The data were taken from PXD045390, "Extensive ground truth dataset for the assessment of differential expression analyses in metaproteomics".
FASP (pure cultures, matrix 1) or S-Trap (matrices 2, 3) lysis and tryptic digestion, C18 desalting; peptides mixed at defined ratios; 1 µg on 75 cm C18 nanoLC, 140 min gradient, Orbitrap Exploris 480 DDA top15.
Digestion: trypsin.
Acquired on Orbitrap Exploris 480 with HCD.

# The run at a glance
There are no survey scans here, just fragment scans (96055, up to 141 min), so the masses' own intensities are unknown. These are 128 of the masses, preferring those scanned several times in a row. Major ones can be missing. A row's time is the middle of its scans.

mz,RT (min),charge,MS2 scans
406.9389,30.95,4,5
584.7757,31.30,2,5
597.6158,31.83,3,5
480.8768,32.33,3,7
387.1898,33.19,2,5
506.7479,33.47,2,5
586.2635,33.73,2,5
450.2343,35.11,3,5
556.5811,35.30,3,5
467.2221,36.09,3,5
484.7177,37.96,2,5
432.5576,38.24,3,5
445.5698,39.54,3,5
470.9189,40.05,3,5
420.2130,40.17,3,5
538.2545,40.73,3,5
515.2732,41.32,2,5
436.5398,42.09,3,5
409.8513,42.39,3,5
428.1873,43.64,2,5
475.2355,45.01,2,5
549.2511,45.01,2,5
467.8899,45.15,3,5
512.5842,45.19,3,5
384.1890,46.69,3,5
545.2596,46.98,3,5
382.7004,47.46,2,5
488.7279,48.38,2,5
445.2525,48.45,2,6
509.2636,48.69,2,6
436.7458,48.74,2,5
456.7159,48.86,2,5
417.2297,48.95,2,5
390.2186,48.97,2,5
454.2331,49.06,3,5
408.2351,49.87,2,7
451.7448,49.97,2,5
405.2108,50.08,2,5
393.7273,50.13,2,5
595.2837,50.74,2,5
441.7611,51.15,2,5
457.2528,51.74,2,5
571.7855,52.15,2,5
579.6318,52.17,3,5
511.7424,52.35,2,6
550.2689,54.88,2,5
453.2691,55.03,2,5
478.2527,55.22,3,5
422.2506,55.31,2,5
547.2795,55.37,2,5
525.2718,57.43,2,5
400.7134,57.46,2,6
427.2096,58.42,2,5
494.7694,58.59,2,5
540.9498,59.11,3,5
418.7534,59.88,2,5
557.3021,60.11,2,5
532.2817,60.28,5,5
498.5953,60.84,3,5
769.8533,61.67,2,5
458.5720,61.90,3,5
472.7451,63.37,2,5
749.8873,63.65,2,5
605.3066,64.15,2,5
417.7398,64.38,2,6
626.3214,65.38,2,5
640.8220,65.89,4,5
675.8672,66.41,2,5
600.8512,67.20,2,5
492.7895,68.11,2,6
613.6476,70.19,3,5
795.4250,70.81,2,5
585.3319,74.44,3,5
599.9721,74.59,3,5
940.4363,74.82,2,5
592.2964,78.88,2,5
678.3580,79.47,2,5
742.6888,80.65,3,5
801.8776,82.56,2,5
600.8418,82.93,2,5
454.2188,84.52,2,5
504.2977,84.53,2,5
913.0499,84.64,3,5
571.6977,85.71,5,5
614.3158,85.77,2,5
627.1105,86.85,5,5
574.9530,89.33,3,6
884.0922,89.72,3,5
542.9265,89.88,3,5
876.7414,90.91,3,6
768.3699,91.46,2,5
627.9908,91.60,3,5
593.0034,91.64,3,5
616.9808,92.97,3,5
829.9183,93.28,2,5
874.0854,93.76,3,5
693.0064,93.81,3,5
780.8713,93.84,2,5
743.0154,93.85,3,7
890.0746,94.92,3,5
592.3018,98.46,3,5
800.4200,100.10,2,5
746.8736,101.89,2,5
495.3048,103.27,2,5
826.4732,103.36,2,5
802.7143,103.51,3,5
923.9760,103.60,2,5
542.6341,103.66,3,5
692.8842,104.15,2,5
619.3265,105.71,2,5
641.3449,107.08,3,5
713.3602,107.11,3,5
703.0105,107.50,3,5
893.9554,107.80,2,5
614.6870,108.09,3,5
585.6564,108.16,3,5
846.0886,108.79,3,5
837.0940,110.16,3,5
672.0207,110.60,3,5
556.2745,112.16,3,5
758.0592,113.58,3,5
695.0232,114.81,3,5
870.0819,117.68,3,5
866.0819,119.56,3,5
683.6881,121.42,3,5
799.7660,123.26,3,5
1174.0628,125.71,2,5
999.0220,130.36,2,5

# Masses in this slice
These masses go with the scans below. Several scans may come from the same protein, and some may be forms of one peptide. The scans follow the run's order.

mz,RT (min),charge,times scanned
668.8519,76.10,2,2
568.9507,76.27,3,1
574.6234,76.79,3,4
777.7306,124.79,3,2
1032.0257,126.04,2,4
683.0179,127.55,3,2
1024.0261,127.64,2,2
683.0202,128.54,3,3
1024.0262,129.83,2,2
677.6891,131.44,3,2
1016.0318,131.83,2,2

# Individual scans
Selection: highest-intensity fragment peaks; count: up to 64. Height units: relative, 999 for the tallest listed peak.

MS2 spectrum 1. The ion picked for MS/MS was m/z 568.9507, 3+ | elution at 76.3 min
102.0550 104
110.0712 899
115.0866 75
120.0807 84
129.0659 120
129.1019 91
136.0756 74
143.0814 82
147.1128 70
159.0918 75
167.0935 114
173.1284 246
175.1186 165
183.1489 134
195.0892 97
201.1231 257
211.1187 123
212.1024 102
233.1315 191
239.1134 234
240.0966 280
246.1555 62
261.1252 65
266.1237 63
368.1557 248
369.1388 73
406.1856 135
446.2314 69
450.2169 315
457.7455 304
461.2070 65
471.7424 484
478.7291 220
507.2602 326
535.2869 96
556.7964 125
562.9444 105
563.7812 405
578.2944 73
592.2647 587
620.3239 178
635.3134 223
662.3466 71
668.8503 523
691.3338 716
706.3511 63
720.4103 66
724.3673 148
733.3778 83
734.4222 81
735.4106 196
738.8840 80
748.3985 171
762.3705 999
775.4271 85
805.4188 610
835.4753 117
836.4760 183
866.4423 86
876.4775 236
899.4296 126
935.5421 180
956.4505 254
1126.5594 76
Top candidate: [Gln->pyro-Glu]-QQEPLGLGHAVWC[Carbamidomethyl]AR (confident, 99%)
Source protein: UTP--glucose-1-phosphate uridylyltransferase (exoN, Q1MBW3, Rhizobium johnstonii)
Peaks accounted for: {"y1": 175.1186, "y2": 246.1555, "y3": 406.1856, "y4": 592.2647, "y5": 691.3338, "y6": 762.3705, "y7": 899.4296, "y7²⁺": 450.2169, "y8": 956.4505, "y8²⁺": 478.7291, "y10": 1126.5594, "y10²⁺": 563.7812, "y11²⁺": 620.3239, "y12²⁺": 668.8503, "y13²⁺": 733.3778, "b2": 240.0966, "b3": 369.1388, "y13-H2O²⁺": 724.3673, "a2": 212.1024, "precursor-H2O³⁺": 562.9444, "int GH-CO": 167.0935, "int GH": 195.0892, "int GHA": 266.1237, "imm(E)": 102.0550, "imm(H)": 110.0712, "imm(W)": 159.0918}

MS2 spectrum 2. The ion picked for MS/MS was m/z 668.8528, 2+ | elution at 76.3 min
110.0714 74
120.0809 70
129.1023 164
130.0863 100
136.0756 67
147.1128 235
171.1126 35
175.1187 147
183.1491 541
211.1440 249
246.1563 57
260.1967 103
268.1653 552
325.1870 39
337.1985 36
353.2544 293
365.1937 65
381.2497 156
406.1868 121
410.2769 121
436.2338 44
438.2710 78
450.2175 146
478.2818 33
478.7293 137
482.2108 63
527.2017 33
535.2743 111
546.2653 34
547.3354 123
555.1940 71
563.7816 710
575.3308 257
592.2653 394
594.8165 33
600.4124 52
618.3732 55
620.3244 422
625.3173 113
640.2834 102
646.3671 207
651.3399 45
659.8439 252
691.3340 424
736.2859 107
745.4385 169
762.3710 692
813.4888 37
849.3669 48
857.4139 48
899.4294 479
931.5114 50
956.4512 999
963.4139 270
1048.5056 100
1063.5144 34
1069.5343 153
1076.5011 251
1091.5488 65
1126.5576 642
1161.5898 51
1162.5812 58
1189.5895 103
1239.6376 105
Compared with scan 1, the neutral mass is about 368.14 Da lighter. Recurring here: scan 1's y6, y7, y7²⁺, y8, y8²⁺, y10, y10²⁺ and y11²⁺.
Top candidate: PLGLGHAVWC[Carbamidomethyl]AR (confident, 99%)
Source protein: UTP--glucose-1-phosphate uridylyltransferase (exoN, Q1MBW3, Rhizobium johnstonii)
Peaks accounted for: {"y1": 175.1187, "y2": 246.1563, "y3": 406.1868, "y4": 592.2653, "y5": 691.3340, "y6": 762.3710, "y7": 899.4294, "y7²⁺": 450.2175, "y8": 956.4512, "y8²⁺": 478.7293, "y9": 1069.5343, "y9²⁺": 535.2743, "y10": 1126.5576, "y10²⁺": 563.7816, "y11": 1239.6376, "y11²⁺": 620.3244, "b2": 211.1440, "b3": 268.1653, "b4": 381.2497, "b5": 438.2710, "b6": 575.3308, "b7": 646.3671, "b8": 745.4385, "b9": 931.5114, "b10": 1091.5488, "b11": 1162.5812, "a2": 183.1491, "a4": 353.2544, "a5": 410.2769, "a6": 547.3354, "a7": 618.3732, "precursor-H2O²⁺": 659.8439, "int LG": 171.1126, "int GLGH": 365.1937, "imm(H)": 110.0714}

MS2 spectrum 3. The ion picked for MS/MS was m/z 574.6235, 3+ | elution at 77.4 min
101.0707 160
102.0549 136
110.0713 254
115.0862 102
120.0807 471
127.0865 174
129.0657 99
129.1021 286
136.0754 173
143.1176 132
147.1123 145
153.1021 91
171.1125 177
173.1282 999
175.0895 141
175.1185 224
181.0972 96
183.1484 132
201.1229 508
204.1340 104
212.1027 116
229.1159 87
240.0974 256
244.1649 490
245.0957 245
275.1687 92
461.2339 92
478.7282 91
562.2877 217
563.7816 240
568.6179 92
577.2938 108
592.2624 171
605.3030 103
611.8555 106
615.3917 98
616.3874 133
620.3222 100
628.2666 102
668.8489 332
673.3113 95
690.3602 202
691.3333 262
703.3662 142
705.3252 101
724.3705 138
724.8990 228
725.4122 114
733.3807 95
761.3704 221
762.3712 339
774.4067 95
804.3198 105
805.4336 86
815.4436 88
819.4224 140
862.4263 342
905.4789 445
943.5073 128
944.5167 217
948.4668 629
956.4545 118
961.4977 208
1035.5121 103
Compared with scan 1, this peptide measures about 17.02 Da heavier. Recurring here: that scan's y4, y5, y6, y8, y8²⁺, y10²⁺, y11²⁺ and y12²⁺.
Top candidate: QQEPLGLGHAVWC[Carbamidomethyl]AR (confident, 99%)
Source protein: UTP--glucose-1-phosphate uridylyltransferase (exoN, Q1MBW3, Rhizobium johnstonii)
Peaks accounted for: {"y1": 175.1185, "y4": 592.2624, "y5": 691.3333, "y6": 762.3712, "y8": 956.4545, "y8²⁺": 478.7282, "y10²⁺": 563.7816, "y11²⁺": 620.3222, "y12²⁺": 668.8489, "y13-H2O²⁺": 724.3705, "b2-NH3": 240.0974, "a1": 101.0707, "precursor-H2O³⁺": 568.6179, "imm(E)": 102.0549, "imm(H)": 110.0713}

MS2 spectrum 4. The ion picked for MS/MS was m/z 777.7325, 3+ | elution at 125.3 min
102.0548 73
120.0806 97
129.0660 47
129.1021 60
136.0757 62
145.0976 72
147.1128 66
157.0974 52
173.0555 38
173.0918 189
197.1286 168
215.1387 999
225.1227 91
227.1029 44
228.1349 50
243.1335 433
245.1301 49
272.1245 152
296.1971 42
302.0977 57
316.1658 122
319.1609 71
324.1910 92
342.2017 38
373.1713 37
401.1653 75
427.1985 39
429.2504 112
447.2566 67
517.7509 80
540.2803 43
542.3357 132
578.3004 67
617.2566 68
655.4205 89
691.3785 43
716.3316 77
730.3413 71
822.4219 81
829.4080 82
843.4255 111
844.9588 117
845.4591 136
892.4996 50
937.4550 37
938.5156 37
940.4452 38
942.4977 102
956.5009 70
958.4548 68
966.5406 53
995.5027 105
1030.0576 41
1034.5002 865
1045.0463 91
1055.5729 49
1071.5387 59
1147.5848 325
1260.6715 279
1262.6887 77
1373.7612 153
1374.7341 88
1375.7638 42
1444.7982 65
Top candidate: EIVGDEPFALLLPDMIMKGDK (fairly confident, 90%)
Source protein: UTP--glucose-1-phosphate uridylyltransferase (exoN, Q1MBW3, Rhizobium johnstonii)
Peaks accounted for: {"y1": 147.1128, "y3": 319.1609, "y4": 447.2566, "y5": 578.3004, "y6": 691.3785, "y7": 822.4219, "y8": 937.4550, "y9": 1034.5002, "y9²⁺": 517.7509, "y10": 1147.5848, "y11": 1260.6715, "y12": 1373.7612, "y13": 1444.7982, "y15²⁺": 844.9588, "y18²⁺": 995.5027, "y19²⁺": 1045.0463, "b2": 243.1335, "b3": 342.2017, "b9": 958.4548, "b10": 1071.5387, "y1-H2O": 129.1021, "y4-H2O": 429.2504, "b2-H2O": 225.1227, "b3-H2O": 324.1910, "b9-H2O": 940.4452, "a1": 102.0548, "a2": 215.1387, "int VG": 157.0974, "int GD": 173.0555, "int EP": 227.1029, "int PF": 245.1301, "int VGD": 272.1245, "int GDE": 302.0977, "int PFA": 316.1658, "int VGDE": 401.1653, "int PFALL": 542.3357, "int PFALLL": 655.4205, "imm(F)": 120.0806, "y15²⁺ iso1": 845.4591}

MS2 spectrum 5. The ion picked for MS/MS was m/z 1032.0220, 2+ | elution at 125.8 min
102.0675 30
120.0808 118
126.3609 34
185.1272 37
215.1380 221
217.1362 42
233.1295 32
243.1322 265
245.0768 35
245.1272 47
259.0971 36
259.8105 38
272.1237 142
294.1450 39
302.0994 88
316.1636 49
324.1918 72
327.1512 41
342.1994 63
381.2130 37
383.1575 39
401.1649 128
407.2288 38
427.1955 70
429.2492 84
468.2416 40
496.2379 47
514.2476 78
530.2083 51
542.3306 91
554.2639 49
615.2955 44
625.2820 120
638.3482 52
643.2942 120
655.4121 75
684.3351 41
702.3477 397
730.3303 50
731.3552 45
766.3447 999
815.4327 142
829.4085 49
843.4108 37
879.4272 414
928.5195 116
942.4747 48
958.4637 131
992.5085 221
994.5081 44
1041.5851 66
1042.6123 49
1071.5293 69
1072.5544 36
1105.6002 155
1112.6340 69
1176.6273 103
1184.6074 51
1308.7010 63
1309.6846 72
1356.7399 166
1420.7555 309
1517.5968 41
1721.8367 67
Relative to scan 4, the neutral mass is about 268.15 Da lighter. Recurring here: scan 4's b2, b3 and b10. Shifted by that mass: scan 4's y7 to 554.2639 (y4 here), y9 to 766.3447 (y6 here), y10 to 879.4272 (y7 here), y11 to 992.5085 (y8 here), y12 to 1105.6002 (y9 here).
Top candidate: EIVGDEPFALLLPDM[Oxidation]IM[Oxidation]K (confident, 99%)
Source protein: UTP--glucose-1-phosphate uridylyltransferase (exoN, Q1MBW3, Rhizobium johnstonii)
Peaks accounted for: {"y2": 294.1450, "y3": 407.2288, "y4": 554.2639, "y6": 766.3447, "y7": 879.4272, "y8": 992.5085, "y9": 1105.6002, "y10": 1176.6273, "y12": 1420.7555, "y15": 1721.8367, "b2": 243.1322, "b3": 342.1994, "b5": 514.2476, "b6": 643.2942, "b10": 1071.5293, "b11": 1184.6074, "y6-CH4SO": 702.3477, "y7-CH4SO": 815.4327, "y10-CH4SO": 1112.6340, "b3-H2O": 324.1918, "b4-H2O": 381.2130, "b5-H2O": 496.2379, "b6-H2O": 625.2820, "a2": 215.1380, "a6": 615.2955, "int AL": 185.1272, "int DE": 245.0768, "int PF": 245.1272, "int VGD": 272.1237, "int PFA": 316.1636, "int VGDE": 401.1649, "int PFAL": 429.2492, "int PFALL": 542.3306, "int PFALLL": 655.4121, "imm(F)": 120.0808}

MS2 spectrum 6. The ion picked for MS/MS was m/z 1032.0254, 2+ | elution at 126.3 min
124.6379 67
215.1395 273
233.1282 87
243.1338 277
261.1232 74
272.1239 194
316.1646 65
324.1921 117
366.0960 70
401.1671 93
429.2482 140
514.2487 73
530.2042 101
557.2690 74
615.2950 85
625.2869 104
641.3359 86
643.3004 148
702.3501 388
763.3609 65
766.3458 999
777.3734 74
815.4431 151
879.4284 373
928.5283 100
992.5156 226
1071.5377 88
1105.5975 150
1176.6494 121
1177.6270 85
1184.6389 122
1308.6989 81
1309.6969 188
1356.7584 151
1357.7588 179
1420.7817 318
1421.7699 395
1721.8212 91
Same precursor as scan 5 and at about the same time. Shared peaks include scan 5's b10, y6, y7, y8, y9, y10, y12 and y15.
Top candidate: EIVGDEPFALLLPDM[Oxidation]IM[Oxidation]K (confident, 99%)
Source protein: UTP--glucose-1-phosphate uridylyltransferase (exoN, Q1MBW3, Rhizobium johnstonii)
Peaks accounted for: {"y6": 766.3458, "y7": 879.4284, "y8": 992.5156, "y9": 1105.5975, "y10": 1176.6494, "y12": 1420.7817, "y15": 1721.8212, "b2": 243.1338, "b5": 514.2487, "b6": 643.3004, "b10": 1071.5377, "b11": 1184.6389, "y6-CH4SO": 702.3501, "y12-CH4SO": 1356.7584, "b3-H2O": 324.1921, "b6-H2O": 625.2869, "a2": 215.1395, "a6": 615.2950, "int VGD": 272.1239, "int PFA": 316.1646, "int VGDE": 401.1671, "int PFAL": 429.2482, "y12-CH4SO iso1": 1357.7588}

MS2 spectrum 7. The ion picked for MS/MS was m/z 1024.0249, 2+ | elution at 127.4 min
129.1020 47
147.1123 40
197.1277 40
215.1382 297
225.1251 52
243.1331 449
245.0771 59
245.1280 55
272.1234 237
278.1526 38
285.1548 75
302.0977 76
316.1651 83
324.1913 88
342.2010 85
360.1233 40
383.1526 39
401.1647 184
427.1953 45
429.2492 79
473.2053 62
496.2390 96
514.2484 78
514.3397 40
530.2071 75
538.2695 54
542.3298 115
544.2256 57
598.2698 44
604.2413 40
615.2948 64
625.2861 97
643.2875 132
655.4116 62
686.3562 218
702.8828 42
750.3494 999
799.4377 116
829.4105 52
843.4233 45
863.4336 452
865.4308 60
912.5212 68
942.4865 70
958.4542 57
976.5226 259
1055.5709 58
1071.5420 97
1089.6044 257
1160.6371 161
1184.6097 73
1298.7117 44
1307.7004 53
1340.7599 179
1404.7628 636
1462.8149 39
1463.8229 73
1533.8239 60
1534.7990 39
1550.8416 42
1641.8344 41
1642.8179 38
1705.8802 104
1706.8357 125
Compared with scan 5, this peptide measures about 15.99 Da lighter. Recurring here: that scan's b2, b3, b5, b6, b10 and b11. Moved by the same mass: that scan's y2 to 278.1526, y4 to 538.2695, y6 to 750.3494, y7 to 863.4336, y8 to 976.5226.
Top candidate: EIVGDEPFALLLPDM[Oxidation]IMK (fairly confident, 90%); alternatively EIVGDEPFALLLPDMIM[Oxidation]K (doubtful, 5%)
The peaks do not settle the modification site.
Source protein: UTP--glucose-1-phosphate uridylyltransferase (exoN, Q1MBW3, Rhizobium johnstonii)
Peaks accounted for (top candidate): {"y1": 147.1123, "y2": 278.1526, "y4": 538.2695, "y6": 750.3494, "y7": 863.4336, "y8": 976.5226, "y9": 1089.6044, "y10": 1160.6371, "y11": 1307.7004, "y12": 1404.7628, "y12²⁺": 702.8828, "y13": 1533.8239, "b2": 243.1331, "b3": 342.2010, "b5": 514.2484, "b6": 643.2875, "b9": 958.4542, "b10": 1071.5420, "b11": 1184.6097, "y1-H2O": 129.1020, "y6-CH4SO": 686.3562, "y7-CH4SO": 799.4377, "y8-CH4SO": 912.5212, "y12-CH4SO": 1340.7599, "b2-H2O": 225.1251, "b3-H2O": 324.1913, "b5-H2O": 496.2390, "b6-H2O": 625.2861, "a2": 215.1382, "a6": 615.2948, "int DE": 245.0771, "int PF": 245.1280, "int VGD": 272.1234, "int GDE": 302.0977, "int PFA": 316.1651, "int PDM[Oxidation]": 360.1233, "int VGDE": 401.1647, "int PFAL": 429.2492, "int LPDM[Oxidation]": 473.2053, "int PFALL": 542.3298, "int PDM[Oxidation]IM": 604.2413, "int PFALLL": 655.4116}

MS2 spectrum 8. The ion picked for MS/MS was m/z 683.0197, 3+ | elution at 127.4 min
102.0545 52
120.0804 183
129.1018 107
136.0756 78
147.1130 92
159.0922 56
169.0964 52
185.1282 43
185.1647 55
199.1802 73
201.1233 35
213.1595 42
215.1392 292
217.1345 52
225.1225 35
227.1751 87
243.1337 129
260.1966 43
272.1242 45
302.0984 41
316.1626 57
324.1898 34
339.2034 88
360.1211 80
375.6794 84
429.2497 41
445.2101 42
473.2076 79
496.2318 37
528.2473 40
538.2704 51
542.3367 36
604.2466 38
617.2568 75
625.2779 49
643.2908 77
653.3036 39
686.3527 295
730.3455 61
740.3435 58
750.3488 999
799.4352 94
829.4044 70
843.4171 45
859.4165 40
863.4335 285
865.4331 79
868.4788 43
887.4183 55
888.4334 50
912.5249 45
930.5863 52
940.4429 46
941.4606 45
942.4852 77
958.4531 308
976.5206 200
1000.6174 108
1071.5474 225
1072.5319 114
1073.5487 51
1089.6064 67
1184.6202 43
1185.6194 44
Top candidate: EIVGDEPFALLLPDMIM[Oxidation]K (tentative, 50%); alternatively EIVGDEPFALLLPDM[Oxidation]IMK (tentative, 50%)
The peaks do not settle the modification site.
Source protein: UTP--glucose-1-phosphate uridylyltransferase (exoN, Q1MBW3, Rhizobium johnstonii)
Peaks accounted for (top candidate): {"y1": 147.1130, "y4": 538.2704, "y5": 653.3036, "y6": 750.3488, "y6²⁺": 375.6794, "y7": 863.4335, "y8": 976.5206, "y9": 1089.6064, "b2": 243.1337, "b6": 643.2908, "b7": 740.3435, "b8": 887.4183, "b9": 958.4531, "b10": 1071.5474, "b11": 1184.6202, "y1-H2O": 129.1018, "y6-CH4SO": 686.3527, "y7-CH4SO": 799.4352, "y8-CH4SO": 912.5249, "b2-H2O": 225.1225, "b3-H2O": 324.1898, "b5-H2O": 496.2318, "b6-H2O": 625.2779, "b9-H2O": 940.4429, "a1": 102.0545, "a2": 215.1392, "a8": 859.4165, "int AL": 185.1282, "int IV-CO": 185.1647, "int LL-CO": 199.1802, "int IV": 213.1595, "int LL": 227.1751, "int VGD": 272.1242, "int GDE": 302.0984, "int PFAL": 429.2497, "int EPFA": 445.2101, "int PFALL": 542.3367, "int PDMIM[Oxidation]": 604.2466, "imm(F)": 120.0804, "b11 iso1": 1185.6194}

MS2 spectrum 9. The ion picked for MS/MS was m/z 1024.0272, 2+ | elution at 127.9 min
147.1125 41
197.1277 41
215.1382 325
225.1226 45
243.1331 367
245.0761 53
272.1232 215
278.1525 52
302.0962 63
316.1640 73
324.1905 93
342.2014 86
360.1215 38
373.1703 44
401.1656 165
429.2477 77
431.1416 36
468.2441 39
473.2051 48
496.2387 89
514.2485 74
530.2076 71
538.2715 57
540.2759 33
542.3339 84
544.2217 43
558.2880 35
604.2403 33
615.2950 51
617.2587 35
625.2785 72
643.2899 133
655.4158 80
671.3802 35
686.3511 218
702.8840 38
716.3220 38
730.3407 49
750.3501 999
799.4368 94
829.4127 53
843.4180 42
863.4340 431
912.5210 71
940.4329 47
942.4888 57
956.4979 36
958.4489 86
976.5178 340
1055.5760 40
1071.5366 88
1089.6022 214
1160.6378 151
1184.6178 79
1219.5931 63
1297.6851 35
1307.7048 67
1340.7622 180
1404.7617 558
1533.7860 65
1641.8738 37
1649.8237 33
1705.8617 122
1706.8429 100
The same precursor as scan 7 and at about the same time. Shared peaks include that scan's y6, y7, y8, y9, y10, y11, y12 and y12²⁺.
Top candidate: EIVGDEPFALLLPDM[Oxidation]IMK (fairly confident, 95%)
Source protein: UTP--glucose-1-phosphate uridylyltransferase (exoN, Q1MBW3, Rhizobium johnstonii)
Peaks accounted for: {"y1": 147.1125, "y2": 278.1525, "y4": 538.2715, "y6": 750.3501, "y7": 863.4340, "y8": 976.5178, "y9": 1089.6022, "y10": 1160.6378, "y11": 1307.7048, "y12": 1404.7617, "y12²⁺": 702.8840, "y15": 1705.8617, "b2": 243.1331, "b3": 342.2014, "b5": 514.2485, "b6": 643.2899, "b9": 958.4489, "b10": 1071.5366, "b11": 1184.6178, "y6-CH4SO": 686.3511, "y7-CH4SO": 799.4368, "y8-CH4SO": 912.5210, "y12-CH4SO": 1340.7622, "b2-H2O": 225.1226, "b3-H2O": 324.1905, "b5-H2O": 496.2387, "b6-H2O": 625.2785, "b9-H2O": 940.4329, "a2": 215.1382, "a6": 615.2950, "int DE": 245.0761, "int VGD": 272.1232, "int GDE": 302.0962, "int PFA": 316.1640, "int PDM[Oxidation]": 360.1215, "int VGDE": 401.1656, "int PFAL": 429.2477, "int LPDM[Oxidation]": 473.2051, "int PFALL": 542.3339, "int PFALLL": 655.4158}

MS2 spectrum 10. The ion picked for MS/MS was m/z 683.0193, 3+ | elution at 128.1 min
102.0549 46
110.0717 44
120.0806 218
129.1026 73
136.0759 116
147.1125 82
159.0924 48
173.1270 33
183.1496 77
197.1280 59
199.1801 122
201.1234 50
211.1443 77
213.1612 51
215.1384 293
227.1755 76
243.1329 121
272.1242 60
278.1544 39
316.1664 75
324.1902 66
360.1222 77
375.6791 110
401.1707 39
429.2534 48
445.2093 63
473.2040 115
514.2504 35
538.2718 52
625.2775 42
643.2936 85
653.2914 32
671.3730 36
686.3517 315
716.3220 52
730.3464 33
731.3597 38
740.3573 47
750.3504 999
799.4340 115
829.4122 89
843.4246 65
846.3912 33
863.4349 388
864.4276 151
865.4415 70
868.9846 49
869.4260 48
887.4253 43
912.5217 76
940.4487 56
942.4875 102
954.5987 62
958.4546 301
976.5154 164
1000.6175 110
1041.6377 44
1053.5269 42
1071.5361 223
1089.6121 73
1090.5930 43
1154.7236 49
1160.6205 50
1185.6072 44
The same neutral mass as scan 7, in a different charge state. The peaks in common include that scan's y1, y2, y4, y6, y7, y8, y9 and y10.
Top candidate: EIVGDEPFALLLPDM[Oxidation]IMK (fairly confident, 85%); alternatively EIVGDEPFALLLPDMIM[Oxidation]K (doubtful, 15%)
The peaks do not settle the modification site.
Source protein: UTP--glucose-1-phosphate uridylyltransferase (exoN, Q1MBW3, Rhizobium johnstonii)
Peaks accounted for (top candidate): {"y1": 147.1125, "y2": 278.1544, "y4": 538.2718, "y5": 653.2914, "y6": 750.3504, "y6²⁺": 375.6791, "y7": 863.4349, "y8": 976.5154, "y9": 1089.6121, "y10": 1160.6205, "b2": 243.1329, "b5": 514.2504, "b6": 643.2936, "b7": 740.3573, "b8": 887.4253, "b9": 958.4546, "b10": 1071.5361, "y1-H2O": 129.1026, "y6-CH4SO": 686.3517, "y7-CH4SO": 799.4340, "y8-CH4SO": 912.5217, "b3-H2O": 324.1902, "b6-H2O": 625.2775, "b9-H2O": 940.4487, "b10-H2O": 1053.5269, "a1": 102.0549, "a2": 215.1384, "int LP-CO": 183.1496, "int LL-CO": 199.1801, "int LP": 211.1443, "int IV": 213.1612, "int LL": 227.1755, "int VGD": 272.1242, "int PFA": 316.1664, "int PDM[Oxidation]": 360.1222, "int EPFA": 445.2093, "int LPDM[Oxidation]": 473.2040, "imm(F)": 120.0806}

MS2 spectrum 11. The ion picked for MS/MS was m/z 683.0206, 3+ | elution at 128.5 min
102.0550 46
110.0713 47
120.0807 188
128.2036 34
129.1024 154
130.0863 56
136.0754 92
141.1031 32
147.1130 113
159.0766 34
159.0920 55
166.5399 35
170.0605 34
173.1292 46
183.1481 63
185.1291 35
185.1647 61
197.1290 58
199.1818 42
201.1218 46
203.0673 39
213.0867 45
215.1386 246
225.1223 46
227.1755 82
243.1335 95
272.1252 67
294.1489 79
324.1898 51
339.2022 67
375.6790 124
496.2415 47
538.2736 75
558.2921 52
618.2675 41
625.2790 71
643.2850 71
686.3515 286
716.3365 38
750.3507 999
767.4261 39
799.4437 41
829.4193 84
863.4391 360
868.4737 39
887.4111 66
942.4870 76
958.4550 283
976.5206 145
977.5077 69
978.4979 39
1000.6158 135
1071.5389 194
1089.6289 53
The same neutral mass as scan 9, at another charge. A modification may sit on another residue here, which would move the fragments between the two sites. The peaks in common include scan 9's b6, b9, b10, y1, y4, y6, y7 and y8.
Top candidate: EIVGDEPFALLLPDMIM[Oxidation]K (fairly confident, 90%); alternatively EIVGDEPFALLLPDM[Oxidation]IMK (doubtful, 5%)
The peaks do not settle the modification site.
Source protein: UTP--glucose-1-phosphate uridylyltransferase (exoN, Q1MBW3, Rhizobium johnstonii)
Peaks accounted for (top candidate): {"y1": 147.1130, "y2": 294.1489, "y4": 538.2736, "y6": 750.3507, "y6²⁺": 375.6790, "y7": 863.4391, "y8": 976.5206, "b2": 243.1335, "b6": 643.2850, "b8": 887.4111, "b9": 958.4550, "b10": 1071.5389, "y1-H2O": 129.1024, "y1-NH3": 130.0863, "y6-CH4SO": 686.3515, "y7-CH4SO": 799.4437, "b2-H2O": 225.1223, "b3-H2O": 324.1898, "b5-H2O": 496.2415, "b6-H2O": 625.2790, "a1": 102.0550, "a2": 215.1386, "int AL": 185.1291, "int LL-CO": 199.1818, "int PD": 213.0867, "int LL": 227.1755, "int VGD": 272.1252, "imm(F)": 120.0807}

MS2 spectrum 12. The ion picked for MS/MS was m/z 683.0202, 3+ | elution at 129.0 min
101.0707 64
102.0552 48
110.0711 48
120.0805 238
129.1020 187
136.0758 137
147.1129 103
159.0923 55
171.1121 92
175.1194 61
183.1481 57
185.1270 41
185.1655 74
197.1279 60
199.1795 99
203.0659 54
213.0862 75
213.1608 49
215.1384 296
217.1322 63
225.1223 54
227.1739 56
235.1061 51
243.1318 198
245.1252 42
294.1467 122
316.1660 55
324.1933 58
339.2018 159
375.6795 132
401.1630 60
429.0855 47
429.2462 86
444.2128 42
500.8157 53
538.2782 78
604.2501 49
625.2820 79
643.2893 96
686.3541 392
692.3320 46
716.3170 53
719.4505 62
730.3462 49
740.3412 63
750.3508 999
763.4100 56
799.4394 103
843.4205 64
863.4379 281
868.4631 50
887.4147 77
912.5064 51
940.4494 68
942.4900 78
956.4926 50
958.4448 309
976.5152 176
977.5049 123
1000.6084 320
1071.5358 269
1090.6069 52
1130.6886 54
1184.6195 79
Same neutral mass as scan 9, in a different charge state. A modification may sit on another residue here, which would move the fragments between the two sites. The peaks in common include scan 9's b9, b10, b11, y1, y4, y6, y7 and y8.
Top candidate: EIVGDEPFALLLPDMIM[Oxidation]K (fairly confident, 95%)
Source protein: UTP--glucose-1-phosphate uridylyltransferase (exoN, Q1MBW3, Rhizobium johnstonii)
Peaks accounted for: {"y1": 147.1129, "y2": 294.1467, "y4": 538.2782, "y6": 750.3508, "y6²⁺": 375.6795, "y7": 863.4379, "y8": 976.5152, "b2": 243.1318, "b6": 643.2893, "b7": 740.3412, "b8": 887.4147, "b9": 958.4448, "b10": 1071.5358, "b11": 1184.6195, "y1-H2O": 129.1020, "y6-CH4SO": 686.3541, "y7-CH4SO": 799.4394, "b2-H2O": 225.1223, "b3-H2O": 324.1933, "b6-H2O": 625.2820, "b9-H2O": 940.4494, "a1": 102.0552, "a2": 215.1384, "int AL": 185.1270, "int IV-CO": 185.1655, "int LL-CO": 199.1795, "int PD": 213.0862, "int IV": 213.1608, "int LL": 227.1739, "int PFA": 316.1660, "int VGDE": 401.1630, "int PFAL": 429.2462, "int PDMIM[Oxidation]": 604.2501, "imm(F)": 120.0805}

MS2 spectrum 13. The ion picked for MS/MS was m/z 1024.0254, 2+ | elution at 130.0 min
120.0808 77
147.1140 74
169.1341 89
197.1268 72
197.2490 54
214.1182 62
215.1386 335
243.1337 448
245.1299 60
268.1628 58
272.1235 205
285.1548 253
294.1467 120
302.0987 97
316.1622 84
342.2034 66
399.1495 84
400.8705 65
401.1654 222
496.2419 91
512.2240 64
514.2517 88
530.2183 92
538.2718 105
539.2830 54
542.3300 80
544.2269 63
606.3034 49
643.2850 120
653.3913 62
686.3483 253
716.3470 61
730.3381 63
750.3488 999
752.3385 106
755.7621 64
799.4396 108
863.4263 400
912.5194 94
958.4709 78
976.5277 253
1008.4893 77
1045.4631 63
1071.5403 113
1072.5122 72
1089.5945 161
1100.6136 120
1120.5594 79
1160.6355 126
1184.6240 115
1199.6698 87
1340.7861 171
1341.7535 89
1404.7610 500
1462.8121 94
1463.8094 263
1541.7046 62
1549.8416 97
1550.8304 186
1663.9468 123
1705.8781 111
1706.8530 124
Same neutral mass as scan 10, at another charge, but 2 min later. A modification may sit on another residue here, which would move the fragments between the two sites. The peaks in common include that scan's b10, y1, y4, y6, y7, y8, y9 and y10.
Top candidate: EIVGDEPFALLLPDMIM[Oxidation]K (fairly confident, 95%)
Source protein: UTP--glucose-1-phosphate uridylyltransferase (exoN, Q1MBW3, Rhizobium johnstonii)
Peaks accounted for: {"y1": 147.1140, "y2": 294.1467, "y4": 538.2718, "y6": 750.3488, "y7": 863.4263, "y8": 976.5277, "y9": 1089.5945, "y10": 1160.6355, "y12": 1404.7610, "y15": 1705.8781, "b2": 243.1337, "b3": 342.2034, "b5": 514.2517, "b6": 643.2850, "b10": 1071.5403, "b11": 1184.6240, "y6-CH4SO": 686.3483, "y7-CH4SO": 799.4396, "y8-CH4SO": 912.5194, "b5-H2O": 496.2419, "a2": 215.1386, "int PF": 245.1299, "int VGD": 272.1235, "int GDE": 302.0987, "int GDEP": 399.1495, "int VGDE": 401.1654, "int PFALL": 542.3300, "imm(F)": 120.0808}

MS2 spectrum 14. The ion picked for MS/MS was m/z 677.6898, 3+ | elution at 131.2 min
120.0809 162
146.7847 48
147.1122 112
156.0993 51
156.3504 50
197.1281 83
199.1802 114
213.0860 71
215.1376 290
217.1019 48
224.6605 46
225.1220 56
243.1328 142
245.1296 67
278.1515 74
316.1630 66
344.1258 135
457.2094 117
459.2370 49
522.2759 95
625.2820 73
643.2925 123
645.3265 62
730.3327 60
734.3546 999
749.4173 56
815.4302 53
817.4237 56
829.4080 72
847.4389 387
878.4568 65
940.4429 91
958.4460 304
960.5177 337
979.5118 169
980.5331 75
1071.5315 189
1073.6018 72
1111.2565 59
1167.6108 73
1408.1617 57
Against scan 7, this peptide measures about 15.99 Da lighter. Recurring here: scan 7's b2, b6, b9, b10, y1 and y2. Moved by the same mass: that scan's y4 to 522.2759, y6 to 734.3546, y7 to 847.4389, y8 to 960.5177, y9 to 1073.6018.
Top candidate: EIVGDEPFALLLPDMIMK (confident, 99%)
Source protein: UTP--glucose-1-phosphate uridylyltransferase (exoN, Q1MBW3, Rhizobium johnstonii)
Peaks accounted for: {"y1": 147.1122, "y2": 278.1515, "y4": 522.2759, "y6": 734.3546, "y7": 847.4389, "y8": 960.5177, "y9": 1073.6018, "b2": 243.1328, "b6": 643.2925, "b9": 958.4460, "b10": 1071.5315, "b2-H2O": 225.1220, "b6-H2O": 625.2820, "b9-H2O": 940.4429, "a2": 215.1376, "int PD": 213.0860, "int PF": 245.1296, "int PFA": 316.1630, "int PDM": 344.1258, "int LPDM": 457.2094, "imm(F)": 120.0809}

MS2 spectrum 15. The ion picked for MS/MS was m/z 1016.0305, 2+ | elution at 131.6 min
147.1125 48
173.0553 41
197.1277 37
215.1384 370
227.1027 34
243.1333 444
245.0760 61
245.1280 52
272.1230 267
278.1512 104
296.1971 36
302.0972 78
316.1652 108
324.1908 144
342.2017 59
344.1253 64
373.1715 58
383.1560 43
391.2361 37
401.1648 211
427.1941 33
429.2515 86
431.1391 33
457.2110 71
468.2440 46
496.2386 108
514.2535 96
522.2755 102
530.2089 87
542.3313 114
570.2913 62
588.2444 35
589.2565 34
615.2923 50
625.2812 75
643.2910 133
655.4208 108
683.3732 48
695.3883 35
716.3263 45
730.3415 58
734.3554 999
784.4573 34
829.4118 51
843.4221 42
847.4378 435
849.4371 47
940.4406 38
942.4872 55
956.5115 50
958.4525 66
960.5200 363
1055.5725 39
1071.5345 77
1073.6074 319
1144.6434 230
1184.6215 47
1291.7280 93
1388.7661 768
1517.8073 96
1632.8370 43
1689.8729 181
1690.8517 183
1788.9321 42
Same neutral mass as scan 14, in a different charge state and at about the same time. The peaks in common include scan 14's b10, y1, y2, y4, y6, y7, y8 and y9.
Top candidate: EIVGDEPFALLLPDMIMK (confident, 99%)
Source protein: UTP--glucose-1-phosphate uridylyltransferase (exoN, Q1MBW3, Rhizobium johnstonii)
Peaks accounted for: {"y1": 147.1125, "y2": 278.1512, "y3": 391.2361, "y4": 522.2755, "y6": 734.3554, "y7": 847.4378, "y8": 960.5200, "y9": 1073.6074, "y10": 1144.6434, "y12": 1388.7661, "y13": 1517.8073, "y14": 1632.8370, "y15": 1689.8729, "y16": 1788.9321, "b2": 243.1333, "b3": 342.2017, "b5": 514.2535, "b6": 643.2910, "b9": 958.4525, "b10": 1071.5345, "b11": 1184.6215, "b3-H2O": 324.1908, "b5-H2O": 496.2386, "b6-H2O": 625.2812, "b9-H2O": 940.4406, "a2": 215.1384, "int GD": 173.0553, "int EP": 227.1027, "int DE": 245.0760, "int PF": 245.1280, "int VGD": 272.1230, "int GDE": 302.0972, "int PFA": 316.1652, "int PDM": 344.1253, "int VGDE": 401.1648, "int PFAL": 429.2515, "int LPDM": 457.2110, "int PFALL": 542.3313, "int PFALLL": 655.4208}

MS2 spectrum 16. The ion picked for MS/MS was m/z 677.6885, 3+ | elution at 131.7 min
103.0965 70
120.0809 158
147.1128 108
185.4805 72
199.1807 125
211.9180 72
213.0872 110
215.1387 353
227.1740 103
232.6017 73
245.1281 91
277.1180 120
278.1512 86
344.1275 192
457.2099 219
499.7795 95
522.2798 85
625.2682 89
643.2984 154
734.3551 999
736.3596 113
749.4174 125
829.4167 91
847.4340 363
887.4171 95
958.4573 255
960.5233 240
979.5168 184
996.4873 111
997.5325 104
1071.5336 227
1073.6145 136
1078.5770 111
The same neutral mass as scan 15, at another charge and at about the same time. The peaks in common include that scan's b10, y1, y2, y4, y6, y7, y8 and y9.
Top candidate: EIVGDEPFALLLPDMIMK (confident, 99%)
Source protein: UTP--glucose-1-phosphate uridylyltransferase (exoN, Q1MBW3, Rhizobium johnstonii)
Peaks accounted for: {"y1": 147.1128, "y2": 278.1512, "y4": 522.2798, "y6": 734.3551, "y7": 847.4340, "y8": 960.5233, "y9": 1073.6145, "b6": 643.2984, "b8": 887.4171, "b9": 958.4573, "b10": 1071.5336, "y7-H2O": 829.4167, "a2": 215.1387, "int LL-CO": 199.1807, "int PD": 213.0872, "int LL": 227.1740, "int PF": 245.1281, "int PDM": 344.1275, "int LPDM": 457.2099, "imm(F)": 120.0809}

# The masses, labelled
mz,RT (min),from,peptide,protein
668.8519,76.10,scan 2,PLGLGHAVWC[Carbamidomethyl]AR,exoN
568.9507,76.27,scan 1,[Gln->pyro-Glu]-QQEPLGLGHAVWC[Carbamidomethyl]AR,exoN
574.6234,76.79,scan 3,QQEPLGLGHAVWC[Carbamidomethyl]AR,exoN
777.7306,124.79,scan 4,EIVGDEPFALLLPDMIMKGDK,exoN
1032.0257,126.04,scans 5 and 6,EIVGDEPFALLLPDM[Oxidation]IM[Oxidation]K,exoN
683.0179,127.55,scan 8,EIVGDEPFALLLPDMIM[Oxidation]K (site uncertain),exoN
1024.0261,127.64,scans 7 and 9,EIVGDEPFALLLPDM[Oxidation]IMK,exoN
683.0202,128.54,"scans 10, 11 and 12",EIVGDEPFALLLPDMIM[Oxidation]K,exoN
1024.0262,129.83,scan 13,EIVGDEPFALLLPDMIM[Oxidation]K,exoN
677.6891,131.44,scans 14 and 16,EIVGDEPFALLLPDMIMK,exoN
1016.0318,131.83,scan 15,EIVGDEPFALLLPDMIMK,exoN

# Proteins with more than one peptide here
- Scans 1, 2, 3, 4, 5, 6, 7, 8, 9, 10, 11, 12, 13, 14, 15 and 16: 4 peptides of UTP--glucose-1-phosphate uridylyltransferase (exoN, Q1MBW3, Rhizobium johnstonii). These scans cover residues 108-143 of its 295 residues.